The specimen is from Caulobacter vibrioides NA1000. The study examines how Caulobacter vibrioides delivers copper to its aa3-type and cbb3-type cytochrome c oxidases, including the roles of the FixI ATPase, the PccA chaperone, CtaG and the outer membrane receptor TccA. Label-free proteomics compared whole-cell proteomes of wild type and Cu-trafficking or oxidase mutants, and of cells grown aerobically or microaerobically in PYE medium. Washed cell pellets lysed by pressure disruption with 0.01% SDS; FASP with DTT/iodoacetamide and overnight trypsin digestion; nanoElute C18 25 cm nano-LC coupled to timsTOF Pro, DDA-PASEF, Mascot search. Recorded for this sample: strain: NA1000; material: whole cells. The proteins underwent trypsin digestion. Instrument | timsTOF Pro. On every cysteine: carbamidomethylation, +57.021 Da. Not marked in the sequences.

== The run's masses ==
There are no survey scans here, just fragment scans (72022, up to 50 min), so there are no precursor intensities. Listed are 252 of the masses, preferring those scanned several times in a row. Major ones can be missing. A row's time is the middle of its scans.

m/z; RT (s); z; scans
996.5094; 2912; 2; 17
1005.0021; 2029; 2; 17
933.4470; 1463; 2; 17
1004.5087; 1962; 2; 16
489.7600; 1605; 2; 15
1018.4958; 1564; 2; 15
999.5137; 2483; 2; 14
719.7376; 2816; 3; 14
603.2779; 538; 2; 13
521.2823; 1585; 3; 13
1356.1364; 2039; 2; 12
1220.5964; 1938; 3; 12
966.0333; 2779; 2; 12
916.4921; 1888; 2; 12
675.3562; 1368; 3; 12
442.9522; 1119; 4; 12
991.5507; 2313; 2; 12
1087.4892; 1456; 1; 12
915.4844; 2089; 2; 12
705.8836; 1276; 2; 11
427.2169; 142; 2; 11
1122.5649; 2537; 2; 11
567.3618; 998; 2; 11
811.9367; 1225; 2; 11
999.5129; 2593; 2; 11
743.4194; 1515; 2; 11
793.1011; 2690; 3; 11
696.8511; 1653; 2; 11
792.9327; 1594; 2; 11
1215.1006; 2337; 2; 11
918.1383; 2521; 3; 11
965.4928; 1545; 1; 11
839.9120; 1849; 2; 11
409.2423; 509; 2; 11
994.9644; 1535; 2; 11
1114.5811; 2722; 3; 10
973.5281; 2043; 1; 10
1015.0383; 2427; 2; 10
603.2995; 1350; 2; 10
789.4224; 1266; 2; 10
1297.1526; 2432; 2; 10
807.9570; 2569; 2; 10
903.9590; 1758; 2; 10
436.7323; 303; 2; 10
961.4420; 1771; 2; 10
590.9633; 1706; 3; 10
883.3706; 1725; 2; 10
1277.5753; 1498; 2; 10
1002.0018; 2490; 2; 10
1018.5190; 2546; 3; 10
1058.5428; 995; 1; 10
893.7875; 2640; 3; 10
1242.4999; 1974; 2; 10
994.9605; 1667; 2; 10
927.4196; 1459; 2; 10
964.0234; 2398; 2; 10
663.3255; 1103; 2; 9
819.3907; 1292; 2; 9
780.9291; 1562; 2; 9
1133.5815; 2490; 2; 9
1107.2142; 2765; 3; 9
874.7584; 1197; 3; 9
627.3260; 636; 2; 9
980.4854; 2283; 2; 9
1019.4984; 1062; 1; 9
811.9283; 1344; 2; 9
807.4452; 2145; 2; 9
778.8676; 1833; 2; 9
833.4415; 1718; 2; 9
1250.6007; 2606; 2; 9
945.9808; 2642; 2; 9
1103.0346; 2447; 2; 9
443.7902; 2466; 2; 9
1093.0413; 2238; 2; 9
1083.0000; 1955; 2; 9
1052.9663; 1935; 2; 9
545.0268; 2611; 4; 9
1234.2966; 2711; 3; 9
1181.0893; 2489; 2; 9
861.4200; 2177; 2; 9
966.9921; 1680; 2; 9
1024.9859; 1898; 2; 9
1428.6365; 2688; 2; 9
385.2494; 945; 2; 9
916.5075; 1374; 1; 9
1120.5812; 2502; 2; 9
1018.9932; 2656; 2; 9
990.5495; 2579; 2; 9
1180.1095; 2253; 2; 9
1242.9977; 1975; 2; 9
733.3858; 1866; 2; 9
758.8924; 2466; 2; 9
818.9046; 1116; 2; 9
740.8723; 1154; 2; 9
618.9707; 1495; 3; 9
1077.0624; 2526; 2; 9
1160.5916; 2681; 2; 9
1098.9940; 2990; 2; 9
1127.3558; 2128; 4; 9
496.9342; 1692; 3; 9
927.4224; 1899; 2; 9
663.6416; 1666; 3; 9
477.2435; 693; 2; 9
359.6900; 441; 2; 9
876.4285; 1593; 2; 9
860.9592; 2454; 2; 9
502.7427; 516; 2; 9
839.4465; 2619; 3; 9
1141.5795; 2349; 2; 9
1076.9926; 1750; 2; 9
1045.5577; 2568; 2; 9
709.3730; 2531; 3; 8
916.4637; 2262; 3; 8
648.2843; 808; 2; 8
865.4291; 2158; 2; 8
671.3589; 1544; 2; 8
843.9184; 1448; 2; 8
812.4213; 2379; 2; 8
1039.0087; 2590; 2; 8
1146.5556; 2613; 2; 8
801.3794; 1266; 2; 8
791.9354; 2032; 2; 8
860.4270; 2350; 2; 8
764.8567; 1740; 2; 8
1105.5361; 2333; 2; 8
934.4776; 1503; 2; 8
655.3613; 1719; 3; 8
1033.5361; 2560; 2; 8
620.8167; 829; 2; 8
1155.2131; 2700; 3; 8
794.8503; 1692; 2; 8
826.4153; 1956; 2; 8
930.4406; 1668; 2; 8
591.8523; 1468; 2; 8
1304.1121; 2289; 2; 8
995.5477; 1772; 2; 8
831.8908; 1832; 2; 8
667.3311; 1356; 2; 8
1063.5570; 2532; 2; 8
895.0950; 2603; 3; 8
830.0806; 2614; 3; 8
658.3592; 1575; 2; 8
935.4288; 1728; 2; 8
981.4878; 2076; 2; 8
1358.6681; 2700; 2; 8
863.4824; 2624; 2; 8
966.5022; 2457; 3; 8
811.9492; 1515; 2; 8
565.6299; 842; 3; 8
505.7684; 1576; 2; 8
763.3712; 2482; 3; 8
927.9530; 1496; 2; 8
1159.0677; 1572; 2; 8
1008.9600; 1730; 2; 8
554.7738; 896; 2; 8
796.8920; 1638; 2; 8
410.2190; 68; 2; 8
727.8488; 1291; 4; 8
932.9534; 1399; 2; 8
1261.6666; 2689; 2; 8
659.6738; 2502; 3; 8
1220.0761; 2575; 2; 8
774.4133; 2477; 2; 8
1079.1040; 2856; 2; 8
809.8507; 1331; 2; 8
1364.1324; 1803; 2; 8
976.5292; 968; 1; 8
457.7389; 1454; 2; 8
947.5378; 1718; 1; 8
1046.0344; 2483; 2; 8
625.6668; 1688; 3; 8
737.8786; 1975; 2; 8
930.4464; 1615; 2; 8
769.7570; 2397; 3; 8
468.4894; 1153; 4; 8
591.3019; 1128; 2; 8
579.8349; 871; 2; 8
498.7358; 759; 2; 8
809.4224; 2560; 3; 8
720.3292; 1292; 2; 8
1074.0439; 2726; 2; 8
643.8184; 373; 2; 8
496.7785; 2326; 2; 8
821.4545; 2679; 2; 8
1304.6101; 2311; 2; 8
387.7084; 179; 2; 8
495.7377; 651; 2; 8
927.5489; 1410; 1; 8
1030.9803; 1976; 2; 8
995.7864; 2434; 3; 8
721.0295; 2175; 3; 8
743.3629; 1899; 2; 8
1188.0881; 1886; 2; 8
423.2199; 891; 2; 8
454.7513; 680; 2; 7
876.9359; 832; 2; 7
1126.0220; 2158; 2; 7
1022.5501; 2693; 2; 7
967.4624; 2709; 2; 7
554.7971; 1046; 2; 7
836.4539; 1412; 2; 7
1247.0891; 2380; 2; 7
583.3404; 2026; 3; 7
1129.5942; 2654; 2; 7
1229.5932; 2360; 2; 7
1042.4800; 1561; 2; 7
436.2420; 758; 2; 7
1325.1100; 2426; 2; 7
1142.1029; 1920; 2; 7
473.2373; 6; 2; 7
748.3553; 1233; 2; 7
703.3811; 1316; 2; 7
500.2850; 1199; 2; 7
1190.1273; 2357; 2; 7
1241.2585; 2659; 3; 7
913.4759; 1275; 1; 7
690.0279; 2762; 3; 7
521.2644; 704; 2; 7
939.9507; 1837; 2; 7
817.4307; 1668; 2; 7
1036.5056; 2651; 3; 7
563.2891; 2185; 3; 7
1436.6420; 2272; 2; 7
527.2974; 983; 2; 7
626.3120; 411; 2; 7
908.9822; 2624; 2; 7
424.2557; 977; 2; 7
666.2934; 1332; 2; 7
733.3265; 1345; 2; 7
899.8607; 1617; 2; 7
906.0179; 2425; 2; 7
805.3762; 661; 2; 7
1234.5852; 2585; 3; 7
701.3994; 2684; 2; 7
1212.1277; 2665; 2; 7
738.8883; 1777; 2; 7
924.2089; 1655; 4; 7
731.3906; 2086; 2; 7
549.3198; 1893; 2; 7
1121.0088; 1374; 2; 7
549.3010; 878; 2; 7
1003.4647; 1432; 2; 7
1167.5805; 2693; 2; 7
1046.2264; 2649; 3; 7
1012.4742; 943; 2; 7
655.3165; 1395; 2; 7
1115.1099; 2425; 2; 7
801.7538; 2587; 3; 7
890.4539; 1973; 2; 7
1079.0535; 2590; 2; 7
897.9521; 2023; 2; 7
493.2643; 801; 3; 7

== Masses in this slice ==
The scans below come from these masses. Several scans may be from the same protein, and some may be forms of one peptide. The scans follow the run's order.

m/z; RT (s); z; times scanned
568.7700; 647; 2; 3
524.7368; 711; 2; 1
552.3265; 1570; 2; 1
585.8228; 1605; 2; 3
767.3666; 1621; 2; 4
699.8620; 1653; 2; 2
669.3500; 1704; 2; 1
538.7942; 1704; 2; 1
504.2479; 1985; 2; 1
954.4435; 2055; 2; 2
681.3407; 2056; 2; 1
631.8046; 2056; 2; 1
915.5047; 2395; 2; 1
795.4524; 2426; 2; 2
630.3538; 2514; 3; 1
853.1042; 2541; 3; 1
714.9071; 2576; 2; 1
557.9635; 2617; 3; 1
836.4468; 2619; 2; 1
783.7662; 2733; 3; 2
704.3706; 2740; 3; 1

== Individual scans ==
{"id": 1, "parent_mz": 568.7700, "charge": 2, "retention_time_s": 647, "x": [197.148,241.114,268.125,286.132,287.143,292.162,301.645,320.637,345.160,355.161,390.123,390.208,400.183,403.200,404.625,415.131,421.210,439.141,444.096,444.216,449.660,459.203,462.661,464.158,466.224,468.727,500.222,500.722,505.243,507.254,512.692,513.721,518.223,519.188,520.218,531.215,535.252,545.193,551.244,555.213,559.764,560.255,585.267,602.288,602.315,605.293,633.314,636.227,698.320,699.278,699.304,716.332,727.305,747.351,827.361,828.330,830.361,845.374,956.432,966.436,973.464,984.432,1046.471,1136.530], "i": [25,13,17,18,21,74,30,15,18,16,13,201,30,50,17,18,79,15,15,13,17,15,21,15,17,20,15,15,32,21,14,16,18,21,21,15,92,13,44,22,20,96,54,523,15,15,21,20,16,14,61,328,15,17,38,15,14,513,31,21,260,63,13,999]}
Peak labels: -
Leading candidate: no confident match

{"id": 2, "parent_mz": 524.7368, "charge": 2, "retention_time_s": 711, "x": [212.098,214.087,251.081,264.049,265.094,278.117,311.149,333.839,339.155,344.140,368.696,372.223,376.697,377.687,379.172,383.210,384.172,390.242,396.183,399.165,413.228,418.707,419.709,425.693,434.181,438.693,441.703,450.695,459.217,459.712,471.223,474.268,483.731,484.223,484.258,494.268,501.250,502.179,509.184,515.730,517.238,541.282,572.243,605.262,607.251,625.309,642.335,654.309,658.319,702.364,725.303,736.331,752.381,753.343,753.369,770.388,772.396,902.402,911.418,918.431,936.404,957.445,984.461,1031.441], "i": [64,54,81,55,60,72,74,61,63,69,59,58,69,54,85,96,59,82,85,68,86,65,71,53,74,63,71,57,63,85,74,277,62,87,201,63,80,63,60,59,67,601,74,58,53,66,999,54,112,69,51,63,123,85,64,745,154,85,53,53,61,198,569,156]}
Peak labels:
- 642.335: y6
- 770.388: y7
- 541.282: y5
- 484.258: y4
- 752.381: y7-H2O
- 413.228: y3
- 376.697: y7-H2O++
- 625.309: y6-NH3
- 753.369: y7-NH3
- 459.217: y8++
- 515.730: p-H2O++
- 450.695: y8-NH3++
Leading candidate: MM[Oxidation]QTGATHR, 90%; alternatively M[Oxidation]MQTGATHR, 10%
Localization is not certain.

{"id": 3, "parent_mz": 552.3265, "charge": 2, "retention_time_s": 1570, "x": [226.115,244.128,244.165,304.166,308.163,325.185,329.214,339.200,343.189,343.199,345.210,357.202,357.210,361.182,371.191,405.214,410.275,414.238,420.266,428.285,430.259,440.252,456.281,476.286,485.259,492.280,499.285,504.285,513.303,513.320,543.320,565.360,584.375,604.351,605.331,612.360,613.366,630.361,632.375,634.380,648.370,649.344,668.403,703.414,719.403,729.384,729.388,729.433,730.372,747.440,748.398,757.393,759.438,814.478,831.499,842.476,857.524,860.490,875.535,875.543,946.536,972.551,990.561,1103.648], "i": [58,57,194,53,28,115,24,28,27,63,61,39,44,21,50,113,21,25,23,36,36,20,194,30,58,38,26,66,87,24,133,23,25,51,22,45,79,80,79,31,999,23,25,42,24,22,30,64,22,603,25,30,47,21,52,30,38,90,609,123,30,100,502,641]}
Peak labels:
- 648.370: y6
- 1103.648: p
- 875.535: y8
- 747.440: y7
- 990.561: y9
- 456.281: b4
- 244.165: y2
- 543.320: p-H2O++
- 405.214: int GVFT
- 972.551: y9-H2O
- 860.490: b8
- 513.303: b5
- 630.361: y6-H2O
- 729.433: y7-H2O
- 343.199: int DKV
- 345.210: y3
- 244.128: int DK
- 304.166: int GVF
- 759.438: b7
- 357.210: b3
- 492.280: y4
- 857.524: y8-H2O
- 428.285: a4
- 842.476: b8-H2O
- 339.200: b3-H2O
- 329.214: a3
Leading candidate: IDKVGVFTPK, 99%

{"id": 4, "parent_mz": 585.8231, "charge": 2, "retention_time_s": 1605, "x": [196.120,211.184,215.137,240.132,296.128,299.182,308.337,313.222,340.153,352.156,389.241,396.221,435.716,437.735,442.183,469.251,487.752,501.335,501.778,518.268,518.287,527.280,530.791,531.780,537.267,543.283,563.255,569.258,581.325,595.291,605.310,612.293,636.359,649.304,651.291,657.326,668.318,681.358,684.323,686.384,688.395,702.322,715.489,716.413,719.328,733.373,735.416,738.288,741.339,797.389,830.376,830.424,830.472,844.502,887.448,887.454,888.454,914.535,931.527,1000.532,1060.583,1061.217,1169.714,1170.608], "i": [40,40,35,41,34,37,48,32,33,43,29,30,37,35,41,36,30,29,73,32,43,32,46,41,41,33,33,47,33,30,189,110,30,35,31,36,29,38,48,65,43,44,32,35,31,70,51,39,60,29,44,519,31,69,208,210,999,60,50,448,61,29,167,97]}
Peak labels:
- 830.424: y7
- 1000.532: y9
- 887.448: y8
- 605.310: y5
- 733.373: y6
- 684.323: int PQSELE
- 518.287: y4
- 435.716: y8-NH3++
- 389.241: y3
Leading candidate: AVIGPQSELEK, 99%

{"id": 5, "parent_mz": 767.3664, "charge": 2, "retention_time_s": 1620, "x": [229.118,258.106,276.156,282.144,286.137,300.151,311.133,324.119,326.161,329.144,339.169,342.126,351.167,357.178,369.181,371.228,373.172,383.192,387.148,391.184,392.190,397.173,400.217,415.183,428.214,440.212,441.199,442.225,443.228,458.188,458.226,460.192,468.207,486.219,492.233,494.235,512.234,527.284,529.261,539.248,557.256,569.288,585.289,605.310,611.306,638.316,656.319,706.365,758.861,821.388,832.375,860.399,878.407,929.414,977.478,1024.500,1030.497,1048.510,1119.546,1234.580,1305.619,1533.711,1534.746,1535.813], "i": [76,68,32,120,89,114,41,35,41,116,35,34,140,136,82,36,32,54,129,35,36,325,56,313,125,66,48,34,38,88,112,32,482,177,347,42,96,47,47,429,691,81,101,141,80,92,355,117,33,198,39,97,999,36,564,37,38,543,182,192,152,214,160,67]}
Peak labels:
- 878.407: y8
- 557.256: b6
- 977.478: y9
- 1048.510: y10
- 468.207: b5-H2O
- 539.248: b6-H2O
- 656.319: b7
- 492.233: y4
- 397.173: b4-H2O
- 415.183: b4
- 821.388: y7
- 1234.580: y12
- 1119.546: y11
- 486.219: b5
- 1305.619: y13
- 605.310: y5
- 357.178: int VADA
- 282.144: b3-H2O
- 706.365: y6
- 329.144: int ADAA
- 300.151: b3
- 458.226: a5
- 860.399: y8-H2O
- 638.316: b7-H2O
- 286.137: int VAD
- 229.118: b2
- 258.106: int ADA
- 529.261: a6
- 1030.497: y10-H2O
- 1024.500: b11-H2O
- 929.414: b10
- 391.184: y3
- 758.861: p-NH3++
- 276.156: y2
- 373.172: y3-H2O
Leading candidate: EVADAAVGDTITDEK, 99%

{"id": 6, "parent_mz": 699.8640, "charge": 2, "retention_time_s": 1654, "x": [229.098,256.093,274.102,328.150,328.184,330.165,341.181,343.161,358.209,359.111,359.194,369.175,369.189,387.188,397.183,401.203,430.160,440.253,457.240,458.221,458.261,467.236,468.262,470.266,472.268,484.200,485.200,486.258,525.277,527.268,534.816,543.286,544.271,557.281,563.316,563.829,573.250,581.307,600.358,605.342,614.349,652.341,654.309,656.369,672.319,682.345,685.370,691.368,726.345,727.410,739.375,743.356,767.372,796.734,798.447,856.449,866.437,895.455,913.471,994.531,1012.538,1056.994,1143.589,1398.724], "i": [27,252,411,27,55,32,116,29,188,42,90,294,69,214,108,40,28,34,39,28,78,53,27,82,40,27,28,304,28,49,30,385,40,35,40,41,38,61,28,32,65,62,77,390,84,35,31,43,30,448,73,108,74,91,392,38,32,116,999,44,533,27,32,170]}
Peak labels:
- 913.471: b10
- 1012.538: b11
- 727.410: y7
- 798.447: y8
- 656.369: y6
- 543.286: y5
- 486.258: y4
- 369.175: int GVPD
- 1398.724: p
- 895.455: b10-H2O
- 743.356: b8
- 672.319: b7
- 654.309: b7-H2O
- 369.189: y3-H2O
- 994.531: b11-H2O
- 856.449: b9
- 525.277: y5-H2O
- 468.262: y4-H2O
Leading candidate: TEAEVAAALGVPDR, 40%

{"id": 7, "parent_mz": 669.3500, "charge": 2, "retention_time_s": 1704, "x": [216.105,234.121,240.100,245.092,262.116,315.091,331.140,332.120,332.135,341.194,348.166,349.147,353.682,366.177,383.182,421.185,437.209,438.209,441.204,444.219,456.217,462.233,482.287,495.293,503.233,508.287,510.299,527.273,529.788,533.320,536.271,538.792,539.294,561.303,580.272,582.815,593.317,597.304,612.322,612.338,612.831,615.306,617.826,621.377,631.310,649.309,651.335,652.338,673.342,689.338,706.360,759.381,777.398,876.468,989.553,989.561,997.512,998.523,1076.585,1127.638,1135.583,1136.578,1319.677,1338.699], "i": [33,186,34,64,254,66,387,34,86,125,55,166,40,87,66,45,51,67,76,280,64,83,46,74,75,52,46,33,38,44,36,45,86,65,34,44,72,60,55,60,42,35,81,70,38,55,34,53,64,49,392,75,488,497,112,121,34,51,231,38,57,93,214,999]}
Peak labels:
- 876.468: y8
- 777.398: y7
- 706.360: y6
- 331.140: b3-H2O
- 444.219: b4-H2O
- 262.116: b2
- 1076.585: y10
- 234.121: a2
- 349.147: b3
- 341.194: y3
- 989.553: y9
- 366.177: int HID
- 462.233: b4
- 503.233: int HIDH
- 759.381: y7-H2O
- 438.209: y4-H2O
- 561.303: b5
- 456.217: y4
- 245.092: b2-NH3
- 612.338: y11++
- 689.338: y6-NH3
- 538.792: y10++
- 353.682: y6++
- 529.788: y10-H2O++
- 615.306: b6-NH3
- 332.120: b3-NH3
- 997.512: b9
Leading candidate: NFSIVAHIDHGK, 99%

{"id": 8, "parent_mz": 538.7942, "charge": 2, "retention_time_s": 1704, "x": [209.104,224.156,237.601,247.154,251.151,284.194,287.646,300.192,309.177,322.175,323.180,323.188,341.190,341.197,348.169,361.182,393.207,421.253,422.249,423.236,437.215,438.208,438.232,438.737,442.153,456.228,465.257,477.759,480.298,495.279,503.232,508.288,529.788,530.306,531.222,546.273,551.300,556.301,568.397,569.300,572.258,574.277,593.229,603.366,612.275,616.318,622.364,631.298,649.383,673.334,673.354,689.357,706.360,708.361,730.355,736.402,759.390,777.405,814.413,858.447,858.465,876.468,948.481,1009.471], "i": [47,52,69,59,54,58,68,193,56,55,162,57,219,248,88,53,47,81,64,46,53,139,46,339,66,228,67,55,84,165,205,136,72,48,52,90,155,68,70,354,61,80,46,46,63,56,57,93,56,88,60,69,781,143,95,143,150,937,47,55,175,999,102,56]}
Relative to scan 7, this peptide measures about 261.11 Da lighter. The peaks in common include scan 7's y3, y4, y6, y7 and y8. Shifted by that mass: scan 7's b5 to 300.192 (b3 here), b9 to 736.402 (b7 here).
Peak labels:
- 876.468: y8
- 777.405: y7
- 706.360: y6
- 569.300: y5
- 438.737: y8++
- 456.228: y4
- 341.190: y3
- 503.232: int HIDH
- 300.192: b3
- 858.465: y8-H2O
- 495.279: y9++
- 323.180: y3-H2O
- 551.300: y5-H2O
- 759.390: y7-H2O
- 736.402: b7
- 438.208: y4-H2O
- 508.288: b5
- 421.253: int IVAH
- 529.788: p-H2O++
- 284.194: int IVA
- 251.151: int HI
- 437.215: int AHID
- 209.104: int AH
- 603.366: b6-H2O
Leading candidate: SIVAHIDHGK, 99%

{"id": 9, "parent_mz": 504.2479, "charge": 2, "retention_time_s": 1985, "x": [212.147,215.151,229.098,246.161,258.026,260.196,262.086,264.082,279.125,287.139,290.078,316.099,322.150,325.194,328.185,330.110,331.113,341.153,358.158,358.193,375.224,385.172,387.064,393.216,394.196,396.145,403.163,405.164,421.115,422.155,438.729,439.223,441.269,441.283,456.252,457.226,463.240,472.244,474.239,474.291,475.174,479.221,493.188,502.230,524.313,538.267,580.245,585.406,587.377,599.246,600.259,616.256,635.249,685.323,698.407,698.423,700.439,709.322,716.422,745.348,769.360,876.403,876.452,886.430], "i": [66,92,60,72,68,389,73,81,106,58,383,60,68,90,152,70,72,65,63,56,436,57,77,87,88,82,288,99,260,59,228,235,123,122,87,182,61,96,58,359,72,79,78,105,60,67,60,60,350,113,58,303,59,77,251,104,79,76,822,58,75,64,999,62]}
Peak labels:
- 876.452: y7
- 716.422: y6
- 375.224: y3
- 260.196: y2
- 290.078: int CE
- 474.291: y4
- 587.377: y5
- 403.163: int CEL
- 421.115: b3
- 698.407: y6-H2O
- 438.729: y7++
- 457.226: int ELVD
- 328.185: int LVD
- 441.269: int LVDL
- 502.230: int CELV
- 264.082: a2
- 262.086: int CE-CO
- 358.193: y3-NH3
Leading candidate: MCELVDLK, 99%

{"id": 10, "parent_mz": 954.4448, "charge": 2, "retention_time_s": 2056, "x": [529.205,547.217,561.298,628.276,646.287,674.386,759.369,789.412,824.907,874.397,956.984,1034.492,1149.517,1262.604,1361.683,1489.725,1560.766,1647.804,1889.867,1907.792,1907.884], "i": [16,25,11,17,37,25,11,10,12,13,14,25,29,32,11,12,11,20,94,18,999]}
Peak labels:
- 1907.884: p
- 646.287: b6
- 1262.604: y10
- 1149.517: y9
- 1034.492: y8
- 674.386: y5
- 547.217: b5
- 1647.804: y14
- 628.276: b6-H2O
- 529.205: b5-H2O
- 874.397: b8
- 1489.725: y12
- 759.369: b7
- 1361.683: y11
- 1560.766: y13
- 561.298: y4
- 789.412: y6
Leading candidate: EMSAQVLDNMDIEKER, 99%

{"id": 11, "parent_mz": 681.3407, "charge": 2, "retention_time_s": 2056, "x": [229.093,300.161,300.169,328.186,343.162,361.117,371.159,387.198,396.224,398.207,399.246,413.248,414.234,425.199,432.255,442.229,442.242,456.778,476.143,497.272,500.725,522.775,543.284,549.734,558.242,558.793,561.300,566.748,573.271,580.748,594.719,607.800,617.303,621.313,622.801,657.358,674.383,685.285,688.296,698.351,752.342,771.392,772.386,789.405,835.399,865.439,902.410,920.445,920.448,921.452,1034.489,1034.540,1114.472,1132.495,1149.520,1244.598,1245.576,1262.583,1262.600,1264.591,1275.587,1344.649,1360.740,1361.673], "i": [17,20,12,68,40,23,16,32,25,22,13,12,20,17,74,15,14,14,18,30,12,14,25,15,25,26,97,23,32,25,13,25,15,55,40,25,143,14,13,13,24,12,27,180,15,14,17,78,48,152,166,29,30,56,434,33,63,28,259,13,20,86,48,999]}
Compared with scan 10, the neutral mass is about 546.21 Da lighter. Recurring here: that scan's y4, y5, y6, y8, y9 and y10. Moved by the same mass: that scan's b8 to 328.186 (b3 here).
Peak labels:
- 1361.673: p
- 1149.520: y9
- 1262.600: y10
- 789.405: y6
- 1034.489: y8
- 674.383: y5
- 561.300: y4
- 432.255: y3
- 328.186: b3
- 1245.576: y10-NH3
- 1132.495: y9-NH3
- 920.448: y7
- 622.801: y10-H2O++
- 343.162: int LDN
- 1244.598: y10-H2O
- 573.271: b5
- 772.386: y6-NH3
- 543.284: y4-H2O
- 657.358: y5-NH3
- 566.748: y9-NH3++
- 361.117: int DNM
- 414.234: a4
- 476.143: int DNMD
- 425.199: b4-NH3
- 442.229: b4
- 688.296: b6
- 771.392: y6-H2O
Leading candidate: VLDNMDIEKER, 99%

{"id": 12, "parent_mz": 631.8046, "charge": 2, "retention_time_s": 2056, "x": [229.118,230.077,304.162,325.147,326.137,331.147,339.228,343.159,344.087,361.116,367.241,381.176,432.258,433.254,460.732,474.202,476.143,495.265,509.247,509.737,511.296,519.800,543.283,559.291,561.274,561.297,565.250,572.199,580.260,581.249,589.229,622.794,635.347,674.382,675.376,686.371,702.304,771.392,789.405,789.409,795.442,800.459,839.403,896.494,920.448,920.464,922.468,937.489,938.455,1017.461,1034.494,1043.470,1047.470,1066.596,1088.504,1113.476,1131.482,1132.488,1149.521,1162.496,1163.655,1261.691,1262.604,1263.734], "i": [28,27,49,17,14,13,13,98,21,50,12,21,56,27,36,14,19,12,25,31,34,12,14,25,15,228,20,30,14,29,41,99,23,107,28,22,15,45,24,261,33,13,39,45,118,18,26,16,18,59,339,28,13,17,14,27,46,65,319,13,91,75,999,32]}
Compared with scan 11, this peptide measures about 99.07 Da lighter. Shared peaks include scan 11's y3, y4, y5, y6, y7, y8 and y9. Moved by the same mass: that scan's b3 to 229.118 (b2 here), b4 to 343.159 (b3 here), b5 to 474.202 (b4 here), b6 to 589.229 (b5 here).
Peak labels:
- 1262.604: p
- 1034.494: y8
- 1149.521: y9
- 789.409: y6
- 561.297: y4
- 920.448: y7
- 674.382: y5
- 622.794: p-H2O++
- 343.159: b3
- 1132.488: y9-NH3
- 1017.461: y8-NH3
- 432.258: y3
- 361.116: int DNM
- 304.162: y2
- 771.392: y6-H2O
- 589.229: b5
- 460.732: y7++
- 572.199: b5-NH3
- 229.118: b2
- 230.077: int DN
- 476.143: int DNMD
- 325.147: b3-H2O
- 702.304: b6
- 543.283: y4-H2O
- 474.202: b4
- 326.137: b3-NH3
- 1088.504: b9
Leading candidate: LDNMDIEKER, 99%

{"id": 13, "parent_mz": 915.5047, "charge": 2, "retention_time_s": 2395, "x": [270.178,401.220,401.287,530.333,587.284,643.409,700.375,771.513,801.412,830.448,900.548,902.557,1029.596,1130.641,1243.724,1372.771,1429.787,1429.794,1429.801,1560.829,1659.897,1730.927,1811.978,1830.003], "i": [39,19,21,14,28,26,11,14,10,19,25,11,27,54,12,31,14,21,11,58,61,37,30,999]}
Peak labels:
- 1830.003: p
- 1659.897: y14
- 1560.829: y13
- 1130.641: y9
- 270.178: b3
- 1730.927: y15
- 1372.771: y11
- 587.284: b6
- 1029.596: y8
- 643.409: y5
- 900.548: y7
- 401.287: y3
- 830.448: y14++
- 401.220: b4
- 530.333: y4
- 771.513: y6
- 1429.787: y12
- 1243.724: y10
- 700.375: b7
- 801.412: b8
Leading candidate: VAVMGELTEEKLELLR, 99%

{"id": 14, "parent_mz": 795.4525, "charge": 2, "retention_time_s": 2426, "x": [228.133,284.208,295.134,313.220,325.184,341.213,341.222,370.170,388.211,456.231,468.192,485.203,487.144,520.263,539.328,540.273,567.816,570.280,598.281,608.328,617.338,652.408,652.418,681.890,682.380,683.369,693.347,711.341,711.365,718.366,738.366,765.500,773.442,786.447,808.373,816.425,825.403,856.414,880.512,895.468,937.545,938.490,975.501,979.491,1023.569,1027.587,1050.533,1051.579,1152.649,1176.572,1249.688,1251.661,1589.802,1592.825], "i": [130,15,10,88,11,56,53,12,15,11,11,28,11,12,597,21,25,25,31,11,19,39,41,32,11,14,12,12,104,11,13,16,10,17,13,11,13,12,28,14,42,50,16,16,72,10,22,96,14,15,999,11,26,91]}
Peak labels:
- 1249.688: y12
- 539.328: y5
- 228.133: b3
- 1051.579: b11
- 313.220: a4
- 341.222: b4
- 938.490: b10
- 937.545: y9
- 652.418: y6
- 681.890: y13++
- 598.281: int PQSGDL
- 880.512: y8
- 567.816: y11-H2O++
- 786.447: p-H2O++
- 765.500: y7
- 1152.649: y11
- 825.403: b9
- 808.373: b9-NH3
- 693.347: b8-NH3
- 370.170: int PQSG
Leading candidate: GVAIPQSGDLIPPIGR, 99%

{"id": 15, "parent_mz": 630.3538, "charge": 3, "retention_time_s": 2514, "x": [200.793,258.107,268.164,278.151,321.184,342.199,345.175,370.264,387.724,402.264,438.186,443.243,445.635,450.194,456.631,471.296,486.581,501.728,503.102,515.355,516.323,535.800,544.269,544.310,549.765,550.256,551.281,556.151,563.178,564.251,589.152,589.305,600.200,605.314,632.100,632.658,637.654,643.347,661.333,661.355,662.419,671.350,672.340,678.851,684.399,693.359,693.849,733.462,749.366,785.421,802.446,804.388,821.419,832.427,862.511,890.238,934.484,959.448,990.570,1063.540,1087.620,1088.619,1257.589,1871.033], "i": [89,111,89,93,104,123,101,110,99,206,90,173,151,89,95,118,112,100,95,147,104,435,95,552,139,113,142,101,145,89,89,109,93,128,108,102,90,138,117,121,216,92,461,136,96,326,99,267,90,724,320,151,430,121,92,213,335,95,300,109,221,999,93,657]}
Peak labels:
- 785.421: b7-NH3
- 544.310: y10++
- 672.340: b6-NH3
- 535.800: y10-NH3++
- 802.446: b7
- 990.570: y9
- 733.462: y7
- 1087.620: y10
- 662.419: y6
- 402.264: y4
- 443.243: b4-H2O
- 515.355: y5
- 678.851: b12-H2O++
- 605.314: b11-H2O++
- 671.350: b6-H2O
- 862.511: y8
Leading candidate: QFGKVEIPQEAFIAALK, 90%

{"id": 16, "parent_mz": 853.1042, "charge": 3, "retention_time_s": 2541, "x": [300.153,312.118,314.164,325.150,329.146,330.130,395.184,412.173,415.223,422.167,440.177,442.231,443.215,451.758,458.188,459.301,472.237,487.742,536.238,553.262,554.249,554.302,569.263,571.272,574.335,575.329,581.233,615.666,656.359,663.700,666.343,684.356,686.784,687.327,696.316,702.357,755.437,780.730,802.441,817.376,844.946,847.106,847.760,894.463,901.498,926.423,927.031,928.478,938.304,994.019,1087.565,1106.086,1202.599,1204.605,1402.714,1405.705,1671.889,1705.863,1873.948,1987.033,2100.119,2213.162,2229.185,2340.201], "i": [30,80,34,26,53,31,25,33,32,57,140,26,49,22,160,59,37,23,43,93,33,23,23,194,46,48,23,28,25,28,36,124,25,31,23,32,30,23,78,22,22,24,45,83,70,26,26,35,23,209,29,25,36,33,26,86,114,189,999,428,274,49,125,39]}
Peak labels:
- 1873.948: y18
- 1987.033: y19
- 2100.119: y20
- 994.019: y19++
- 571.272: b5
- 458.188: b4
- 440.177: b4-H2O
- 684.356: b6
- 1671.889: y16
- 553.262: b5-H2O
- 312.118: b3-H2O
- 802.441: y7
- 459.301: y4
- 329.146: int AEQ
- 443.215: int VVED
- 574.335: y5
- 2340.201: y22-NH3
- 1202.599: y11
- 666.343: b6-H2O
- 928.478: y18-H2O++
- 554.249: b5-NH3
- 330.130: b3
- 1087.565: y10
- 442.231: int AEQL
- 1402.714: y13
- 656.359: a6
- 1106.086: y21-NH3++
- 847.106: p-H2O+++
Leading candidate: EAEQLISDGLVSIDGEVVEDVGRK, 99%

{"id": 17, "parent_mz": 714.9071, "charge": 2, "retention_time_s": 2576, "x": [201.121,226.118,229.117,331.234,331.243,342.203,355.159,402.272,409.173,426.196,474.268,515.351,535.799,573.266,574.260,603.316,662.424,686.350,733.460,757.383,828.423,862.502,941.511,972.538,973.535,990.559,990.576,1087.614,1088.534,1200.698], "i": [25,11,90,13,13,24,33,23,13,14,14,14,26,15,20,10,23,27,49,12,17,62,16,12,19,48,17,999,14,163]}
Relative to scan 15, this peptide measures about 460.24 Da lighter. Recurring here: that scan's y4, y5, y6, y7, y8, y9 and y10. Moved by the same mass: that scan's b7 to 342.203 (b3 here).
Peak labels:
- 1087.614: y10
- 1200.698: y11
- 229.117: b2
- 862.502: y8
- 733.460: y7
- 990.559: y9
- 355.159: int PQE
- 686.350: int PQEAFI
- 535.799: y10-NH3++
- 201.121: a2
- 342.203: b3
- 402.272: y4
- 662.424: y6
- 973.535: y9-NH3
- 573.266: int PQEAF
- 426.196: int PQEA
- 515.351: y5
- 331.234: y3
- 226.118: int PQ
Leading candidate: VEIPQEAFIAALK, 99%

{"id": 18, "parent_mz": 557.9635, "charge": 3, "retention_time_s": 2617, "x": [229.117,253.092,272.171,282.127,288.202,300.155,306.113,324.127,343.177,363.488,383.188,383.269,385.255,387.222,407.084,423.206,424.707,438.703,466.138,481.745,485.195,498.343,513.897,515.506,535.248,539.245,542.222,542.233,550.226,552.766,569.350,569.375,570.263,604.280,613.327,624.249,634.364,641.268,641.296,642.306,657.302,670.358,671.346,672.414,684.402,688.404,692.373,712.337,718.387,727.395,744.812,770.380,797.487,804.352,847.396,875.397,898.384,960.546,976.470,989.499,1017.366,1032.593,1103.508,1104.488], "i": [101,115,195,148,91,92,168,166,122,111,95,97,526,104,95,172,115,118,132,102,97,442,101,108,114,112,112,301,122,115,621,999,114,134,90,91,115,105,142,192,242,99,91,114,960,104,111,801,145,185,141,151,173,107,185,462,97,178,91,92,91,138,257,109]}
Peak labels:
- 569.375: y5
- 684.402: y6
- 712.337: b7
- 385.255: y3
- 875.397: b8
- 498.343: y4
- 542.233: b5
- 1103.508: b10
- 272.171: y2
- 727.395: y13++
- 960.546: y8
- 797.487: y7
- 324.127: int ADH
- 718.387: y13-H2O++
- 641.296: b6
- 253.092: int DH
- 634.364: y11++
- 229.117: int LD
- 300.155: int LDA
Leading candidate: AFADHVAYLDALLRP, 99%

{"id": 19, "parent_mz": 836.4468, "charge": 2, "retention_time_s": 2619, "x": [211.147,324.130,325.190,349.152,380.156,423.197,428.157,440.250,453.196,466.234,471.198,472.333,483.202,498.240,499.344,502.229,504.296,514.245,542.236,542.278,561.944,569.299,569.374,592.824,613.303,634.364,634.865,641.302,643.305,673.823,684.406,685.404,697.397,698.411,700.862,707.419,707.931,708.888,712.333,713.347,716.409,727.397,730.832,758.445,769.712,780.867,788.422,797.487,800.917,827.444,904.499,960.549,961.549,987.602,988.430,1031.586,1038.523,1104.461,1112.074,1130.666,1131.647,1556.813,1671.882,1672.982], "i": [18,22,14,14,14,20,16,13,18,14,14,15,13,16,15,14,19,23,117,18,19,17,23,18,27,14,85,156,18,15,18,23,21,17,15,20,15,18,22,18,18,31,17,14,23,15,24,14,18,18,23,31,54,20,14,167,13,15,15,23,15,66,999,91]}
Same neutral mass as scan 18, at another charge and at about the same time. Shared peaks include that scan's b6, b7, y5, y6, y7, y8, y11++ and y13++.
Peak labels:
- 1671.882: p
- 1031.586: y9
- 641.302: b6
- 542.236: b5
- 1556.813: b14
- 960.549: y8
- 727.397: y13++
- 613.303: a6
- 1130.666: y10
- 569.374: y5
- 712.333: b7
- 324.130: int ADH
- 423.197: int ADHV
- 684.406: y6
- 800.917: y14++
- 827.444: p-H2O++
- 700.862: b13++
- 471.198: int FADH
- 634.364: y11++
- 797.487: y7
Leading candidate: AFADHVAYLDALLRP, 99%

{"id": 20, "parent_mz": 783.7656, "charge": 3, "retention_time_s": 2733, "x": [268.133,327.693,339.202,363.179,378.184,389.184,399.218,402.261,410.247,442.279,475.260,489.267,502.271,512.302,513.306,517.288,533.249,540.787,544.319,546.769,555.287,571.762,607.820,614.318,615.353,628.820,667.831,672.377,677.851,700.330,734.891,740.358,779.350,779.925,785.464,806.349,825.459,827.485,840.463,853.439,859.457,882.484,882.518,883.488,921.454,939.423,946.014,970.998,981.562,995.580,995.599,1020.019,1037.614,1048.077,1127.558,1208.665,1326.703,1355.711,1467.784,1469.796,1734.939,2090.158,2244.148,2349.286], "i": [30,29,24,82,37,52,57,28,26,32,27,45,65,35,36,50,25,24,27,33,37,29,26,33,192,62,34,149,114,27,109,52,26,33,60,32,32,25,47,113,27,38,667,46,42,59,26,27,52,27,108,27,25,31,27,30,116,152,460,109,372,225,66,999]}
Peak labels:
- 2349.286: p
- 882.518: y9
- 1467.784: b12
- 1734.939: y16
- 2090.158: y19
- 615.353: b5
- 672.377: y7
- 677.851: b11++
- 995.599: y10
- 363.179: int PQH
- 502.271: b4
- 785.464: y8
- 389.184: b3
- 740.358: int PQHMFV
- 840.463: b7
- 489.267: b8++
- 378.184: int MFV
- 544.319: y6
- 859.457: y16-NH3++
- 339.202: int IPQ
Leading candidate: MKELIPQHMFVIPIQAAIGGR, 99%

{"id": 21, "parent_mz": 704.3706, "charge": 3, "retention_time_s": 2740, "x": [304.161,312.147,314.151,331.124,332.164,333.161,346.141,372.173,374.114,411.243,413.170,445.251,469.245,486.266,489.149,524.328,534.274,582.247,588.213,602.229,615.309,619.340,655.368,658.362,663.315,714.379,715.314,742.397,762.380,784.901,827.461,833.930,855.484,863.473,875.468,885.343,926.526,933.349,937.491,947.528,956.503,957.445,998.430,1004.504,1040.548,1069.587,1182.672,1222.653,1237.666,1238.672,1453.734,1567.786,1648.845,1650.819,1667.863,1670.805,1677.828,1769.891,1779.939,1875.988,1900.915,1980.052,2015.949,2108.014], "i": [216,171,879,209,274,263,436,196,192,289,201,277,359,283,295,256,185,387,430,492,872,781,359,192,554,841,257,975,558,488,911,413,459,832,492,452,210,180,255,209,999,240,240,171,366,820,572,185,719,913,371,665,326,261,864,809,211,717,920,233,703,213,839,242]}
Peak labels:
- 742.397: y6
- 1779.939: y16
- 1238.672: y11 iso1
- 314.151: b3-H2O
- 619.340: y11++
- 1237.666: y11
- 1567.786: y14
- 855.484: y7
- 833.930: y15++
- 1453.734: y13
- 655.368: y5
- 1648.845: y15-H2O
- 411.243: y3
- 445.251: b4
- 332.164: b3
- 524.328: y4
- 1875.988: y17-NH3
- 1980.052: y18
- 926.526: y8
- 331.124: int NSE
- 658.362: b6
Leading candidate: MSILVNSEPVDALSMLVHR, 99%

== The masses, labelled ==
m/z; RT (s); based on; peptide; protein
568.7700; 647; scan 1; no label; -
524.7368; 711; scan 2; MM[Oxidation]QTGATHR (site uncertain); lepA
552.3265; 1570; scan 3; IDKVGVFTPK; lepA
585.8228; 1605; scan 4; AVIGPQSELEK; Dual-specificity RNA pseudouridine synthase RluF (A0A0H3C4W2)
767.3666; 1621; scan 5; EVADAAVGDTITDEK; lepA
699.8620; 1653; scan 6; TEAEVAAALGVPDR (only a guess); -
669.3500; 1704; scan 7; NFSIVAHIDHGK; lepA
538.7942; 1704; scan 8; SIVAHIDHGK; lepA
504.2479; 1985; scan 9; MCELVDLK; Dual-specificity RNA pseudouridine synthase RluF (A0A0H3C4W2)
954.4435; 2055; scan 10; EMSAQVLDNMDIEKER; lepA
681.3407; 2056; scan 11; VLDNMDIEKER; lepA
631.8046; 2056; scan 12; LDNMDIEKER; lepA
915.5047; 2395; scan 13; VAVMGELTEEKLELLR; Dual-specificity RNA pseudouridine synthase RluF (A0A0H3C4W2)
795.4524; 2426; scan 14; GVAIPQSGDLIPPIGR; Dual-specificity RNA pseudouridine synthase RluF (A0A0H3C4W2)
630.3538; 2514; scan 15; QFGKVEIPQEAFIAALK; lepA
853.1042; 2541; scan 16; EAEQLISDGLVSIDGEVVEDVGRK; Dual-specificity RNA pseudouridine synthase RluF (A0A0H3C4W2)
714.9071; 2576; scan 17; VEIPQEAFIAALK; lepA
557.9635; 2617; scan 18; AFADHVAYLDALLRP; MarR/EmrR family transcriptional regulator (A0A0H3C5Y3)
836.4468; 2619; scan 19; AFADHVAYLDALLRP; MarR/EmrR family transcriptional regulator (A0A0H3C5Y3)
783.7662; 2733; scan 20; MKELIPQHMFVIPIQAAIGGR; lepA
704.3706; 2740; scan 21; MSILVNSEPVDALSMLVHR; lepA

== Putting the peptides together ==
- Scans 2, 3, 5, 7, 8, 10, 11, 12, 15, 17, 20 and 21: 12 peptides of Elongation factor 4 (lepA, B8H2Z7). These scans cover residues 11-22, 40-55, 230-248, 269-283, 488-506, 520-540 and 582-598 of its 602 residues.
- Scans 4, 9, 13, 14 and 16: 5 peptides of Dual-specificity RNA pseudouridine synthase RluF (CCNA_00898, A0A0H3C4W2). These scans cover residues 29-52, 110-125, 145-155, 159-174 and 212-219 of its 255 residues.